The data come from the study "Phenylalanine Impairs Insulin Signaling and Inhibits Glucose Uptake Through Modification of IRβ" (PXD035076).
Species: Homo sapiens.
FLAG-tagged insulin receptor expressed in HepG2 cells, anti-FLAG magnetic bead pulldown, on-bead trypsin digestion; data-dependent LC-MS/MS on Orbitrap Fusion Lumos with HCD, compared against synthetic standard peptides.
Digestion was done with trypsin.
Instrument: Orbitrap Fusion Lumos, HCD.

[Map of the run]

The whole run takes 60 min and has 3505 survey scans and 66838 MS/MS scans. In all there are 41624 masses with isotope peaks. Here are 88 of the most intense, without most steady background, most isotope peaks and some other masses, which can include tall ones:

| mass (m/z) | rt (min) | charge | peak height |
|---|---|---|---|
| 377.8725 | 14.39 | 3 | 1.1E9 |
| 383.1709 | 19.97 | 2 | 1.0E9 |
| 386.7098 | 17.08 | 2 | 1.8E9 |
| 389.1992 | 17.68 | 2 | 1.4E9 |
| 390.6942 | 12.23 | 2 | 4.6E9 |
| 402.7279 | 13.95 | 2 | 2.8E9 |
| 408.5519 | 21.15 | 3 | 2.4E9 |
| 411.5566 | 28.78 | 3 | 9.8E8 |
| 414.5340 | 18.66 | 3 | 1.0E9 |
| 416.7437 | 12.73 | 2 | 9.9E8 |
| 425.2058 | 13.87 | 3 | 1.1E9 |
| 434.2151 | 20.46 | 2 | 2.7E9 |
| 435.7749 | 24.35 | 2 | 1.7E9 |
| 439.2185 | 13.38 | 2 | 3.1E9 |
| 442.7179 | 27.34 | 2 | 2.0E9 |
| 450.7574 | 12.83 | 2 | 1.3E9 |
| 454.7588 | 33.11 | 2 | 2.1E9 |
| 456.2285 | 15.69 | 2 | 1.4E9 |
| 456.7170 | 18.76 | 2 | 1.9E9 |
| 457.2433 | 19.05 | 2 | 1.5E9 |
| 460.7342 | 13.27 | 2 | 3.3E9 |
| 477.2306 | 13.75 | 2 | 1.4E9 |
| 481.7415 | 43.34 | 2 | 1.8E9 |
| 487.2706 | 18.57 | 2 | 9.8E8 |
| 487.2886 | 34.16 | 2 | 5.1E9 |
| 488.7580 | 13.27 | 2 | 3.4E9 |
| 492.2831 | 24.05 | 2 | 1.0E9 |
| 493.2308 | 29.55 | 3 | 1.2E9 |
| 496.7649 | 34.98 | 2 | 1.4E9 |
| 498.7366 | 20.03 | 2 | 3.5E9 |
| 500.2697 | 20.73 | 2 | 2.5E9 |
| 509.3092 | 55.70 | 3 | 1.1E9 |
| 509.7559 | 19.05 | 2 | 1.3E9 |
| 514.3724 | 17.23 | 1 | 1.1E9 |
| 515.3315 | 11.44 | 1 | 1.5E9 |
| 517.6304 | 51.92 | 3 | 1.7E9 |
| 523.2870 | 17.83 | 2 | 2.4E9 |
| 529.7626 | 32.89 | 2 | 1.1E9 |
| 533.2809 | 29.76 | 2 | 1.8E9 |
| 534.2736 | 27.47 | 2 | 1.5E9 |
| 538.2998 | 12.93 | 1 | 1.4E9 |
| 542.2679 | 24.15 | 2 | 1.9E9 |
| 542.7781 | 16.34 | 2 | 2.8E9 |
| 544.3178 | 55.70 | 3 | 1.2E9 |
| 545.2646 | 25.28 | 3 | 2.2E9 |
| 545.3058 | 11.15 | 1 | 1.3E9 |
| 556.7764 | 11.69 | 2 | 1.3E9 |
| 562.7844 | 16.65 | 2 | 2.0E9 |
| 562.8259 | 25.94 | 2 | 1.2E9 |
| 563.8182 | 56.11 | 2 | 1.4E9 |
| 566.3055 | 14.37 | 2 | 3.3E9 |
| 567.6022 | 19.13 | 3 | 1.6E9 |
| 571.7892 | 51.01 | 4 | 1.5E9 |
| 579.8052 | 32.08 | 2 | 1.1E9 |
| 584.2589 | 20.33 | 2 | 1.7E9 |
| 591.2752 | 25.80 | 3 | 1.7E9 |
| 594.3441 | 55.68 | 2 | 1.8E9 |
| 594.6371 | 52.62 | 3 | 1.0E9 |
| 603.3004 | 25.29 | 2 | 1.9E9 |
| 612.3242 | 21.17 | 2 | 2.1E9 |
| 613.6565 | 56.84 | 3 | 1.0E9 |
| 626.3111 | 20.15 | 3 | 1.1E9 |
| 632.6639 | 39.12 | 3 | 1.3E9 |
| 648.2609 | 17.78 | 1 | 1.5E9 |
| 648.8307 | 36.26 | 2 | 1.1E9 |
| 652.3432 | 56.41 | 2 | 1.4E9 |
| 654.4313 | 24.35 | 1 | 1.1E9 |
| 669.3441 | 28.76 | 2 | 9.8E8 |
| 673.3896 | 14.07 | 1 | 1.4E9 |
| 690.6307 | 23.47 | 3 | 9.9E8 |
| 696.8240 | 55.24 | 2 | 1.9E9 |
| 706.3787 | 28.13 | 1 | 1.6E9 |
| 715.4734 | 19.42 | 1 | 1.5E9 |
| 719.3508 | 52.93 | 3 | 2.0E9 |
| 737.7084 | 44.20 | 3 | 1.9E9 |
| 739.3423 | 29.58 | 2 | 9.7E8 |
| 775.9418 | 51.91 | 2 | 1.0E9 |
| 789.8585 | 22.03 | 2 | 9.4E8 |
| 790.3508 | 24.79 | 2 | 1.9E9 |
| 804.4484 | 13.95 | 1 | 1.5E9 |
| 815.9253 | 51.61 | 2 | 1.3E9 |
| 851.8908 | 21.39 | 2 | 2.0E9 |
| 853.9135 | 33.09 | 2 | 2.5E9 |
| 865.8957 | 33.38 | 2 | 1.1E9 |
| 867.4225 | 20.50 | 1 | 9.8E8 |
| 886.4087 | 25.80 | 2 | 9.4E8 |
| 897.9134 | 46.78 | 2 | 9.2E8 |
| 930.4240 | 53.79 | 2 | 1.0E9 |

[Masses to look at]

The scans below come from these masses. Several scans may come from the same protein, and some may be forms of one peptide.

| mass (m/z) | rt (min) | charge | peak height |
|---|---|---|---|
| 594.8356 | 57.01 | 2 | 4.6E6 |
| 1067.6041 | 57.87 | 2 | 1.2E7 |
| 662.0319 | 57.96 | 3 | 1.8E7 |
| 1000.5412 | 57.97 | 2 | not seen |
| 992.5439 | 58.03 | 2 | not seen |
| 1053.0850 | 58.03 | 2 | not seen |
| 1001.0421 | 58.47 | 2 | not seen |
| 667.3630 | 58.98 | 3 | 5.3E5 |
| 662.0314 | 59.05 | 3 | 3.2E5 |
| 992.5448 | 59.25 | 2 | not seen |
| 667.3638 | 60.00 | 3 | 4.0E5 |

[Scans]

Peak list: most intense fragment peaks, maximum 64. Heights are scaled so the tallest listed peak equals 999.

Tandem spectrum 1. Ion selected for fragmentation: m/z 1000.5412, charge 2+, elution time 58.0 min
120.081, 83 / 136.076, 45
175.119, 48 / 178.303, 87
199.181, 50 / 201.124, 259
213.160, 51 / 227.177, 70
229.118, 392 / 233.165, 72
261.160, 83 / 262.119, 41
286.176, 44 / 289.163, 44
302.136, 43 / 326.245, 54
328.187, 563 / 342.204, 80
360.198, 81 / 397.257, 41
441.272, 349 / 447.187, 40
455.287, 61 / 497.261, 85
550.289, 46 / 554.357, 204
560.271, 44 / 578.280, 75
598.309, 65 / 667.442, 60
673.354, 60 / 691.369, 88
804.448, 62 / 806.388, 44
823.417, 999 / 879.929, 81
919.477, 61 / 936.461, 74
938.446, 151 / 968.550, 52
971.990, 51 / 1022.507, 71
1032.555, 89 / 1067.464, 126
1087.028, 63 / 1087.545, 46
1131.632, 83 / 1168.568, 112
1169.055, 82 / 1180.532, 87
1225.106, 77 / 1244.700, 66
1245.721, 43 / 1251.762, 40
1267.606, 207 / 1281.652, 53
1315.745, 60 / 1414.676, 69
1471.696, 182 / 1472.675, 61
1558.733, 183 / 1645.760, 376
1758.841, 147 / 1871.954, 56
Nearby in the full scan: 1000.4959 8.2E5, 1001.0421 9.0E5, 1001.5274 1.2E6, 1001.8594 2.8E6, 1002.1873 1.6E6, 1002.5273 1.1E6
Call: LFFNYALVIFEM[+15.9949]VHLK (prob. 90%)
Source protein: Insulin receptor (INSR, P06213)
Fragment ions: 120.081 = immonium F, 136.076 = immonium Y, 233.165 = a2, 261.160 = b2, 397.257 = y3, 919.477 = y7, 1032.555 = y8, 1131.632 = y9, 1244.700 = y10, 1315.745 = y11
Likely also present: DLVILLYETALLSSGFSLEDPQTHANR, charge 3, m/z 1001.52; its peaks: 175.119 = y1, 229.118 = b2, 289.163 = y2, 328.187 = b3, 360.198 = y3, 441.272 = b4, 497.261 = y4, 554.357 = b5, 598.309 = y5, 667.442 = b6, 823.417 = y7, 938.446 = y8, 1267.606 = y11, 1414.676 = y12, 1471.696 = y13, 1558.733 = y14, 1645.760 = y15, 1758.841 = y16

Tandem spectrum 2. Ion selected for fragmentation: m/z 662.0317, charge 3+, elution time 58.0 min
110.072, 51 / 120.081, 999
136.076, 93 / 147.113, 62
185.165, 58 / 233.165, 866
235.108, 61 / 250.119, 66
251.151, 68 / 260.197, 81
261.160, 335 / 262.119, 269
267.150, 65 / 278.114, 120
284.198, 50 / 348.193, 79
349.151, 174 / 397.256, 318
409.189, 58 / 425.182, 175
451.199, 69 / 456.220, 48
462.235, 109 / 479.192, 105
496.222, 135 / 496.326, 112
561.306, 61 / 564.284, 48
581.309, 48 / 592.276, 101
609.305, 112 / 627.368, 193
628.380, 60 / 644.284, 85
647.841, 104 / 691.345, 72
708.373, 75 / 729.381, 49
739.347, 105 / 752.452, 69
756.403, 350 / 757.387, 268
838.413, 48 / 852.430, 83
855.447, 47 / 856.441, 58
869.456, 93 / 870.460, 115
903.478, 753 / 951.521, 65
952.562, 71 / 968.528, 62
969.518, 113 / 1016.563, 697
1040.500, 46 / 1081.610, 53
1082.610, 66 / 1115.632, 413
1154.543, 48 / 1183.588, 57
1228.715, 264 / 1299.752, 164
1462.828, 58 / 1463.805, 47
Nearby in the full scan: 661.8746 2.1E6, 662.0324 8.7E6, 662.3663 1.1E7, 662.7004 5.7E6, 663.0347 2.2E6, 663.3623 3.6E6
Against scan 1, this peptide measures about 15.99 Da lighter. The peaks in common include scan 1's b2 and y3. Moved by the same mass: that scan's y7 to 903.478, y8 to 1016.563, y9 to 1115.632, y10 to 1228.715, y11 to 1299.752.
Call: LFFNYALVIFEMVHLK (prob. 99%)
Source protein: Insulin receptor (INSR, P06213)
Fragment ions: 110.072 = immonium H, 120.081 = immonium F, 136.076 = immonium Y, 147.113 = y1, 233.165 = a2, 235.108 = internal YA, 250.119 = internal NY-CO, 251.151 = internal HL, 260.197 = y2, 261.160 = b2, 262.119 = internal FN, 278.114 = internal NY, 284.198 = internal ALV, 348.193 = internal YAL, 349.151 = internal NYA, 397.256 = y3, 409.189 = internal FFN, 425.182 = internal FNY, 462.235 = internal NYAL, 496.222 = internal FNYA, 496.326 = y4, 627.368 = y5, 739.347 = b6-NH3, 756.403 = y6, 852.430 = b7-NH3, 869.456 = b7, 903.478 = y7, 968.528 = b8, 1016.563 = y8, 1081.610 = b9, 1082.610 = b9 isotope, 1115.632 = y9, 1228.715 = y10, 1299.752 = y11, 1462.828 = y12

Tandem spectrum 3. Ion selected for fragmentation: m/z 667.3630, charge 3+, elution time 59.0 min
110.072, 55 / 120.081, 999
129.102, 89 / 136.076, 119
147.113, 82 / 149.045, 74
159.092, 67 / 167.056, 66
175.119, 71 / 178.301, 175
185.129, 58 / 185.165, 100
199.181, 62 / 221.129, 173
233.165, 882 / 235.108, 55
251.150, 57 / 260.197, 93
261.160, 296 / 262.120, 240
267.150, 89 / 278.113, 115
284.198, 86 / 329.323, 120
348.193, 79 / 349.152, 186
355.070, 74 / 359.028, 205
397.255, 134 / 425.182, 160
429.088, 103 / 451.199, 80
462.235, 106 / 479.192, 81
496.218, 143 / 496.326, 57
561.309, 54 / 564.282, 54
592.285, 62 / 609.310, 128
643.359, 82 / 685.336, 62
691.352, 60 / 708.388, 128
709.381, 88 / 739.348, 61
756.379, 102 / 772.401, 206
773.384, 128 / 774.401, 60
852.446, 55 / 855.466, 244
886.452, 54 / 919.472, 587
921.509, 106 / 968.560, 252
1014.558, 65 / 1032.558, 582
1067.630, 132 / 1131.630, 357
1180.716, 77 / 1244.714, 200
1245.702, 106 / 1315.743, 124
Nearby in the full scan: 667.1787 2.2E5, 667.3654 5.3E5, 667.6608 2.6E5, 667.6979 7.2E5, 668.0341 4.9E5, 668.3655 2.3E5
The same neutral mass as scan 1, at another charge. Recurring here: scan 1's b2, y3, y7, y8, y9, y10 and y11.
Call: LFFNYALVIFEM[+15.9949]VHLK (prob. 99%)
Source protein: Insulin receptor (INSR, P06213)
Fragment ions: 110.072 = immonium H, 120.081 = immonium F, 129.102 = y1-H2O, 136.076 = immonium Y, 147.113 = y1, 185.129 = internal AL, 233.165 = a2, 235.108 = internal YA, 251.150 = internal HL, 260.197 = y2, 261.160 = b2, 262.120 = internal FN, 278.113 = internal NY, 284.198 = internal ALV, 348.193 = internal YAL, 349.152 = internal NYA, 397.255 = y3, 425.182 = internal FNY, 462.235 = internal NYAL, 496.218 = internal FNYA, 496.326 = y4, 643.359 = y5, 685.336 = b5, 739.348 = b6-NH3, 756.379 = b6, 772.401 = y6, 919.472 = y7, 968.560 = y8-CH4SO, 1014.558 = y8-H2O, 1032.558 = y8, 1067.630 = y9-CH4SO, 1131.630 = y9, 1180.716 = y10-CH4SO, 1244.714 = y10, 1315.743 = y11

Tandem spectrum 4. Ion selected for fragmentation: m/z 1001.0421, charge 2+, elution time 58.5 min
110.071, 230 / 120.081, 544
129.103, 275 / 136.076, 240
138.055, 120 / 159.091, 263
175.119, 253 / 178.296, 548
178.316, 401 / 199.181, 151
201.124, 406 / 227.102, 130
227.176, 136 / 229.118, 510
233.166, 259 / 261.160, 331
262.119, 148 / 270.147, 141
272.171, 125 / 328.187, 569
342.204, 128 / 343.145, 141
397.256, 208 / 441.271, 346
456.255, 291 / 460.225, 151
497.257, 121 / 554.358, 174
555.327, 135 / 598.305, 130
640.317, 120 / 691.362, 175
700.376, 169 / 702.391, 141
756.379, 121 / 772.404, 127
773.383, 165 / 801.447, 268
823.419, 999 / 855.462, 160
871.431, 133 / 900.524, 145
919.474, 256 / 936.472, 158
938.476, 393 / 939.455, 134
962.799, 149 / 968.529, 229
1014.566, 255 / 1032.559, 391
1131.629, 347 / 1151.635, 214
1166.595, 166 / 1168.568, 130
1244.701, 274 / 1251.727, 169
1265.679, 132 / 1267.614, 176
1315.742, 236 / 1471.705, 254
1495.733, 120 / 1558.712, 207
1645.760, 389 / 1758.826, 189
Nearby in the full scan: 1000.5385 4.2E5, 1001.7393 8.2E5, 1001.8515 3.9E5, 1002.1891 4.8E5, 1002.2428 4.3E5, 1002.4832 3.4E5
Call: LFFNYALVIFEM[+15.9949]VHLK selected as M+1 (prob. 99%)
Source protein: Insulin receptor (INSR, P06213)
Fragment ions: 110.071 = immonium H, 120.081 = immonium F, 129.103 = y1-H2O, 136.076 = immonium Y, 233.166 = a2, 261.160 = b2, 397.256 = y3, 497.257 = internal M[+15.9949]VHL, 756.379 = b6, 772.404 = y6, 919.474 = y7, 968.529 = b8, 1032.559 = y8, 1131.629 = y9, 1244.701 = y10, 1315.742 = y11

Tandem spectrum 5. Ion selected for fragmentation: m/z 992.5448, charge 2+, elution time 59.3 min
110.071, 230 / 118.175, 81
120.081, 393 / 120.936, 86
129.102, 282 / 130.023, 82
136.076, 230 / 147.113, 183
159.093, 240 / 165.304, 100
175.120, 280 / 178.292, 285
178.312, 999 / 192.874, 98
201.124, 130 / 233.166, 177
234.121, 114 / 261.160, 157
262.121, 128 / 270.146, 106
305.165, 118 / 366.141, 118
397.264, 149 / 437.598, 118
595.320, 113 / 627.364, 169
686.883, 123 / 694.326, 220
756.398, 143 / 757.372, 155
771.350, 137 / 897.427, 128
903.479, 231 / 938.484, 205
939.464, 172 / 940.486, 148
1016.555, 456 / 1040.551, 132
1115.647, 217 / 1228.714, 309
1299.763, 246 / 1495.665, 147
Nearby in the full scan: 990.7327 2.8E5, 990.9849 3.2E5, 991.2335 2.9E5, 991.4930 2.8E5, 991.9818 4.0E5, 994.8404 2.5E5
The same neutral mass as scan 2, in a different charge state. Recurring here: scan 2's y3, y5, y6, y7, y8, y9, y10 and y11.
Call: LFFNYALVIFEMVHLK (prob. 99%)
Source protein: Insulin receptor (INSR, P06213)
Fragment ions: 110.071 = immonium H, 120.081 = immonium F, 129.102 = y1-H2O, 136.076 = immonium Y, 147.113 = y1, 233.166 = a2, 261.160 = b2, 397.264 = y3, 627.364 = y5, 756.398 = y6, 903.479 = y7, 1016.555 = y8, 1115.647 = y9, 1228.714 = y10, 1299.763 = y11

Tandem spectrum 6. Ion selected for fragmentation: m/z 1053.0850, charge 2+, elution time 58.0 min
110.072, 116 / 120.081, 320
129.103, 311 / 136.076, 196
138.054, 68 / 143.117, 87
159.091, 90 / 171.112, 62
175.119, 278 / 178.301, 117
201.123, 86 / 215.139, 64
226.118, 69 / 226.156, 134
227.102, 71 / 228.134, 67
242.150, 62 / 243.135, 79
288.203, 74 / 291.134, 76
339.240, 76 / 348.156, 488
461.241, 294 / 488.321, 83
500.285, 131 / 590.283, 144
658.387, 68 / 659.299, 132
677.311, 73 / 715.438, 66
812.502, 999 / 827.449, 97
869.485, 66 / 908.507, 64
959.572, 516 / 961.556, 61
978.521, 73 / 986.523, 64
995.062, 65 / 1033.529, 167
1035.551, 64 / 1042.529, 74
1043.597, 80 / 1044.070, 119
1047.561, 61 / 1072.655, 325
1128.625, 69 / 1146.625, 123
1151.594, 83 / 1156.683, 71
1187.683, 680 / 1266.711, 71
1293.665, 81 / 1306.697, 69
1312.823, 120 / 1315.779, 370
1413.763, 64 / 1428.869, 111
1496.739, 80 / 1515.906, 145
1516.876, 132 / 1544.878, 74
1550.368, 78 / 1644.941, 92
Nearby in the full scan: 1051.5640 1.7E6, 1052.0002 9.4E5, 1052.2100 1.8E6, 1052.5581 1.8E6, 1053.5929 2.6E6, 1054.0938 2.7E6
Call: [+27.9949]-VYGLESLKDLFPNLTVIR (prob. 90%)
Source protein: Insulin receptor (INSR, P06213)
Fragment ions: 120.081 = immonium F, 136.076 = immonium Y, 143.117 = internal GL-CO, 171.112 = internal GL, 175.119 = y1, 201.123 = internal SL, 215.139 = internal LT, 228.134 = internal NL, 243.135 = internal LE, 288.203 = y2, 291.134 = b2, 348.156 = b3, 461.241 = b4, 488.321 = y4, 590.283 = b5, 658.387 = y11^2+, 659.299 = b6-H2O, 677.311 = b6, 715.438 = y6, 812.502 = y7, 959.572 = y8, 1033.529 = b9, 1044.070 = parent-H2O^2+, 1072.655 = y9, 1187.683 = y10, 1293.665 = b11, 1315.779 = y11, 1428.869 = y12, 1515.906 = y13, 1644.941 = y14

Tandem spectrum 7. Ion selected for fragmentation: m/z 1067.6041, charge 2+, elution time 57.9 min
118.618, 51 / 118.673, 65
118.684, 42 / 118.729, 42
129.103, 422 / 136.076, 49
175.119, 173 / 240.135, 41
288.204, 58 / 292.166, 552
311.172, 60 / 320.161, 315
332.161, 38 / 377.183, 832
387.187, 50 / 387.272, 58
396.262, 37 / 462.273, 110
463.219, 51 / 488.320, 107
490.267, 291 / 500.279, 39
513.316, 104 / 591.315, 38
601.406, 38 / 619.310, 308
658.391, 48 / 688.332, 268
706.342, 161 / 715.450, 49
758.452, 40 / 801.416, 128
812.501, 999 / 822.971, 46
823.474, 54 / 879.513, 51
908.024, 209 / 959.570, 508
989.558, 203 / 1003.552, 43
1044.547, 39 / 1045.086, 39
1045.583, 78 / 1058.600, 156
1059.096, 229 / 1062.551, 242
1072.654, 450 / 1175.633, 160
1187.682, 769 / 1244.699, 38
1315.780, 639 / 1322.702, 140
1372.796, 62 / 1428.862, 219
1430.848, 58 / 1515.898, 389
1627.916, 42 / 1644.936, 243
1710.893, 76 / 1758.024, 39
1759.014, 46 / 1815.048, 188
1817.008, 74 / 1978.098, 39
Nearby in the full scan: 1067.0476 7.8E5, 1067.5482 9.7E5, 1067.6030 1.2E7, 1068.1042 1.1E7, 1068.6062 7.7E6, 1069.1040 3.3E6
Against scan 6, this peptide measures about 29.04 Da heavier. Shared peaks include scan 6's y8, y9, y10, y11, y11^2+, y12, y13 and y14. Moved by the same mass: that scan's b4 to 490.267, b5 to 619.310, b6 to 706.342, b9 to 1062.551, b11 to 1322.702.
Call: [+57.0215]-VYGLESLKDLFPNLTVIR (prob. 85%)
Source protein: Insulin receptor (INSR, P06213)
Fragment ions: 129.103 = a1, 136.076 = immonium Y, 175.119 = y1, 288.204 = y2, 292.166 = a2, 320.161 = b2, 377.183 = b3, 387.187 = internal GLES, 387.272 = y3, 462.273 = a4, 463.219 = internal YGLE, 488.320 = y4, 490.267 = b4, 591.315 = a5, 601.406 = y5, 619.310 = b5, 658.391 = y11^2+, 688.332 = b6-H2O, 706.342 = b6, 715.450 = y6, 758.452 = y13^2+, 801.416 = b7-H2O, 812.501 = y7, 822.971 = y14^2+, 823.474 = y14^2+ isotope, 879.513 = y15^2+, 908.024 = y16^2+, 959.570 = y8, 989.558 = y17^2+, 1044.547 = b9-H2O, 1058.600 = parent-H2O^2+, 1059.096 = parent-NH3^2+, 1062.551 = b9, 1072.654 = y9, 1175.633 = b10, 1187.682 = y10, 1315.780 = y11, 1322.702 = b11, 1428.862 = y12, 1515.898 = y13, 1627.916 = y14-NH3, 1644.936 = y14, 1758.024 = y15, 1759.014 = y15 isotope, 1815.048 = y16, 1978.098 = y17

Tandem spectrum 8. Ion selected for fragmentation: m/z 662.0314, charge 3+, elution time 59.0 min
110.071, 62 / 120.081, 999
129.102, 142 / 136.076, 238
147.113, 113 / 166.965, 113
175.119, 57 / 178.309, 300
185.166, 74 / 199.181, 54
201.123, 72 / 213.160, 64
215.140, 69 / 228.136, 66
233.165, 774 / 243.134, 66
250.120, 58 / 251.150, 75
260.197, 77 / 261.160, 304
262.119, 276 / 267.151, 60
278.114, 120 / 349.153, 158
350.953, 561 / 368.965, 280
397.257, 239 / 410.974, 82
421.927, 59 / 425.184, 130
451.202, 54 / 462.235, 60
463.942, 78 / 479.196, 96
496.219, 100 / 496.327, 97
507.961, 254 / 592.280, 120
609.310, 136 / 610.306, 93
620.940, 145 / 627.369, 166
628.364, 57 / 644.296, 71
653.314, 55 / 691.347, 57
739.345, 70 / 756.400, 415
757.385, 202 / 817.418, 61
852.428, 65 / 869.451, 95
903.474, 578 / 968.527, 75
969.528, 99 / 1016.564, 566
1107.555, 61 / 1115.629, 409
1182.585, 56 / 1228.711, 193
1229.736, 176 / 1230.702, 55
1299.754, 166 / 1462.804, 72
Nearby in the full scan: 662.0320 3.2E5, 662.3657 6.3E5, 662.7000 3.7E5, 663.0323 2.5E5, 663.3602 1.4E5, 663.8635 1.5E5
The same precursor as scan 2. Recurring here: scan 2's y5, y6, y7, y8, y9, y10, y11 and y12.
Call: LFFNYALVIFEMVHLK (prob. 99%)
Source protein: Insulin receptor (INSR, P06213)
Fragment ions: 110.071 = immonium H, 120.081 = immonium F, 129.102 = y1-H2O, 136.076 = immonium Y, 147.113 = y1, 185.166 = internal LV-CO, 213.160 = internal LV, 233.165 = a2, 250.120 = internal NY-CO, 251.150 = internal HL, 260.197 = y2, 261.160 = b2, 262.119 = internal FN, 278.114 = internal NY, 349.153 = internal NYA, 397.257 = y3, 425.184 = internal FNY, 462.235 = internal NYAL, 496.219 = internal FNYA, 496.327 = y4, 627.369 = y5, 739.345 = b6-NH3, 756.400 = y6, 852.428 = b7-NH3, 869.451 = b7, 903.474 = y7, 968.527 = b8, 1016.564 = y8, 1115.629 = y9, 1228.711 = y10, 1299.754 = y11, 1462.804 = y12

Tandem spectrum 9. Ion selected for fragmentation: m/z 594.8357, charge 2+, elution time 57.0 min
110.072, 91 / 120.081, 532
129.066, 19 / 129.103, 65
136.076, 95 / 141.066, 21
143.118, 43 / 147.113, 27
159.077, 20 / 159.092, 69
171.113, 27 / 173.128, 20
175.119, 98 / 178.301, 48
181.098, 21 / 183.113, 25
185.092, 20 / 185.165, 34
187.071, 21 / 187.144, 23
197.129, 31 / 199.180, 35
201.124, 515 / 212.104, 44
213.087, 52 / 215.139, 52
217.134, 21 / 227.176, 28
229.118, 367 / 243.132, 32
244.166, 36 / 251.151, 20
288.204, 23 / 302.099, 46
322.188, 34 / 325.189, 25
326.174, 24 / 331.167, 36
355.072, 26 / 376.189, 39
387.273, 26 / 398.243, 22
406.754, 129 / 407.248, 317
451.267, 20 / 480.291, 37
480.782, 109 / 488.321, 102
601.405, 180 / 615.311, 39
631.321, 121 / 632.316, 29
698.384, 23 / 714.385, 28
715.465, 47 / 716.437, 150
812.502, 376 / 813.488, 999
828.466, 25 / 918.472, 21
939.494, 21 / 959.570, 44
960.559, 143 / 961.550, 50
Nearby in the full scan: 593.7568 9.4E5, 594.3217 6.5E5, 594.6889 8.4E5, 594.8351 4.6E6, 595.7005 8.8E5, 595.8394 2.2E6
Compared with scan 7, this peptide measures about 945.54 Da lighter. Recurring here: scan 7's y1, y2, y3, y4 and y5.
Call: DLFPN[+0.9840]LTVIR (prob. 99%)
Source protein: Insulin receptor (INSR, P06213) (or a close relative)
Fragment ions: 120.081 = immonium F, 175.119 = y1, 185.092 = internal PN[+0.9840]-CO, 187.144 = internal LT-CO, 197.129 = internal LT-H2O, 201.124 = a2, 213.087 = internal PN[+0.9840], 215.139 = internal LT, 229.118 = b2, 288.204 = y2, 326.174 = internal PN[+0.9840]L, 376.189 = b3, 387.273 = y3, 398.243 = y7-H2O^2+, 407.248 = y7^2+, 480.782 = y8^2+, 488.321 = y4, 601.405 = y5, 716.437 = y6, 813.488 = y7, 960.559 = y8

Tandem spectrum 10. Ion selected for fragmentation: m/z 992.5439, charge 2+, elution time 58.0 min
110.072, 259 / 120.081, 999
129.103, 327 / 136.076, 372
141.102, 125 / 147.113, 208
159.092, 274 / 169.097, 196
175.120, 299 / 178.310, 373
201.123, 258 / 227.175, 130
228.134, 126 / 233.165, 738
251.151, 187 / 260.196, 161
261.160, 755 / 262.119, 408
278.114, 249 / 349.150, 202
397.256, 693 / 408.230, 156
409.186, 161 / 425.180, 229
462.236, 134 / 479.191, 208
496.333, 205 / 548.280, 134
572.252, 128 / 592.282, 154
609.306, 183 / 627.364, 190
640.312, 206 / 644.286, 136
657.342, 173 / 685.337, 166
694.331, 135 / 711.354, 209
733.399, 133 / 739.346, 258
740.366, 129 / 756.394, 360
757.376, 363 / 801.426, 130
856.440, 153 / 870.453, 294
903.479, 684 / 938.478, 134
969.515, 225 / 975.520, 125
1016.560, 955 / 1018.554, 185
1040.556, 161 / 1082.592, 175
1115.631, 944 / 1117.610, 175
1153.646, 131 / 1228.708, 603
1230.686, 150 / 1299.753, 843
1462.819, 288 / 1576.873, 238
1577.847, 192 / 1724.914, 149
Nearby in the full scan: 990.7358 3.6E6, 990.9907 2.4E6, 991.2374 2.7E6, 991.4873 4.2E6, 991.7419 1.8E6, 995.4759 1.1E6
Same neutral mass as scan 2, in a different charge state and at about the same time. Shared peaks include that scan's y4, y5, y7, y8, y9, y10, y11 and y12.
Call: LFFNYALVIFEMVHLK (prob. 99%)
Source protein: Insulin receptor (INSR, P06213)
Fragment ions: 110.072 = immonium H, 120.081 = immonium F, 129.103 = y1-H2O, 136.076 = immonium Y, 147.113 = y1, 233.165 = a2, 251.151 = internal HL, 260.196 = y2, 261.160 = b2, 262.119 = internal FN, 278.114 = internal NY, 349.150 = internal NYA, 397.256 = y3, 408.230 = b3, 409.186 = internal FFN, 425.180 = internal FNY, 462.236 = internal NYAL, 496.333 = y4, 572.252 = internal FFNY, 627.364 = y5, 657.342 = a5, 685.337 = b5, 739.346 = b6-NH3, 903.479 = y7, 1016.560 = y8, 1115.631 = y9, 1228.708 = y10, 1299.753 = y11, 1462.819 = y12, 1576.873 = y13, 1724.914 = b14

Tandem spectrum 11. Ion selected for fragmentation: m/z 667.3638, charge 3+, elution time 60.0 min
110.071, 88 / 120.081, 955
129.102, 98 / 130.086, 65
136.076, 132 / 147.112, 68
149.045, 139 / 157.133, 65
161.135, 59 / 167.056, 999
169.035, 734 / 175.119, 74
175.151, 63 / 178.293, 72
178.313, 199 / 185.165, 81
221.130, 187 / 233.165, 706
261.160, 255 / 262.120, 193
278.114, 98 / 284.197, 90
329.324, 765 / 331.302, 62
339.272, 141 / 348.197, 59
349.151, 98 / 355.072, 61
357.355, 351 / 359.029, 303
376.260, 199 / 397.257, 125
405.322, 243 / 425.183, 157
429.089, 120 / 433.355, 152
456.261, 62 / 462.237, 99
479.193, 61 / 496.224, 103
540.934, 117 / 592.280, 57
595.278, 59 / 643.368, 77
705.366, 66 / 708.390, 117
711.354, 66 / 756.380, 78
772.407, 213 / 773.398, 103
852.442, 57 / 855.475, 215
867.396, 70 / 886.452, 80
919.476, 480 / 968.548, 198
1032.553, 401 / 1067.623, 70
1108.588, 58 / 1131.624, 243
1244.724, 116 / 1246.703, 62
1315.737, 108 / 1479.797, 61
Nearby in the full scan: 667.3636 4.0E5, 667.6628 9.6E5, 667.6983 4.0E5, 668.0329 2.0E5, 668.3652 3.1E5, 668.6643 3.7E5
Same neutral mass as scan 1, at another charge, but 2 min later. Shared peaks include that scan's b2, y3, y7, y8, y9, y10 and y11.
Call: LFFNYALVIFEM[+15.9949]VHLK (prob. 99%)
Source protein: Insulin receptor (INSR, P06213)
Fragment ions: 110.071 = immonium H, 120.081 = immonium F, 129.102 = y1-H2O, 130.086 = y1-NH3, 136.076 = immonium Y, 147.112 = y1, 233.165 = a2, 261.160 = b2, 284.197 = internal ALV, 349.151 = internal NYA, 397.257 = y3, 425.183 = internal FNY, 462.237 = internal NYAL, 496.224 = internal FNYA, 643.368 = y5, 756.380 = b6, 772.407 = y6, 852.442 = b7-NH3, 855.475 = y7-CH4SO, 919.476 = y7, 1032.553 = y8, 1067.623 = y9-CH4SO, 1131.624 = y9, 1244.724 = y10, 1315.737 = y11

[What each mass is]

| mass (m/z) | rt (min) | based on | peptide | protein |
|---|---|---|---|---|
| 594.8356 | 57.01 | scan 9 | DLFPN[+0.9840]LTVIR | INSR (or a close relative) |
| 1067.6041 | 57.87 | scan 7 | [+57.0215]-VYGLESLKDLFPNLTVIR | INSR |
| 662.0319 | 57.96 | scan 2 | LFFNYALVIFEMVHLK | INSR |
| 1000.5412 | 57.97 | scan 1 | LFFNYALVIFEM[+15.9949]VHLK | INSR |
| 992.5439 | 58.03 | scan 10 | LFFNYALVIFEMVHLK | INSR |
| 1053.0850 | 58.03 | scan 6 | [+27.9949]-VYGLESLKDLFPNLTVIR | INSR |
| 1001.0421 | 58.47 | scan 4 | LFFNYALVIFEM[+15.9949]VHLK selected as M+1 | INSR |
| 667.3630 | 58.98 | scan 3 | LFFNYALVIFEM[+15.9949]VHLK | INSR |
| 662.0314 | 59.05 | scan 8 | LFFNYALVIFEMVHLK | INSR |
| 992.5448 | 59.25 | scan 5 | LFFNYALVIFEMVHLK | INSR |
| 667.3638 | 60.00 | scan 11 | LFFNYALVIFEM[+15.9949]VHLK | INSR |

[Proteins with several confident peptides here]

- Scans 1, 2, 3, 4, 5, 6, 7, 8, 9, 10 and 11: 3 peptides of Insulin receptor (INSR, P06213). These scans cover residues 93-110 and 114-129 of its 1382 residues. 1 of the peptides could also come from a close relative.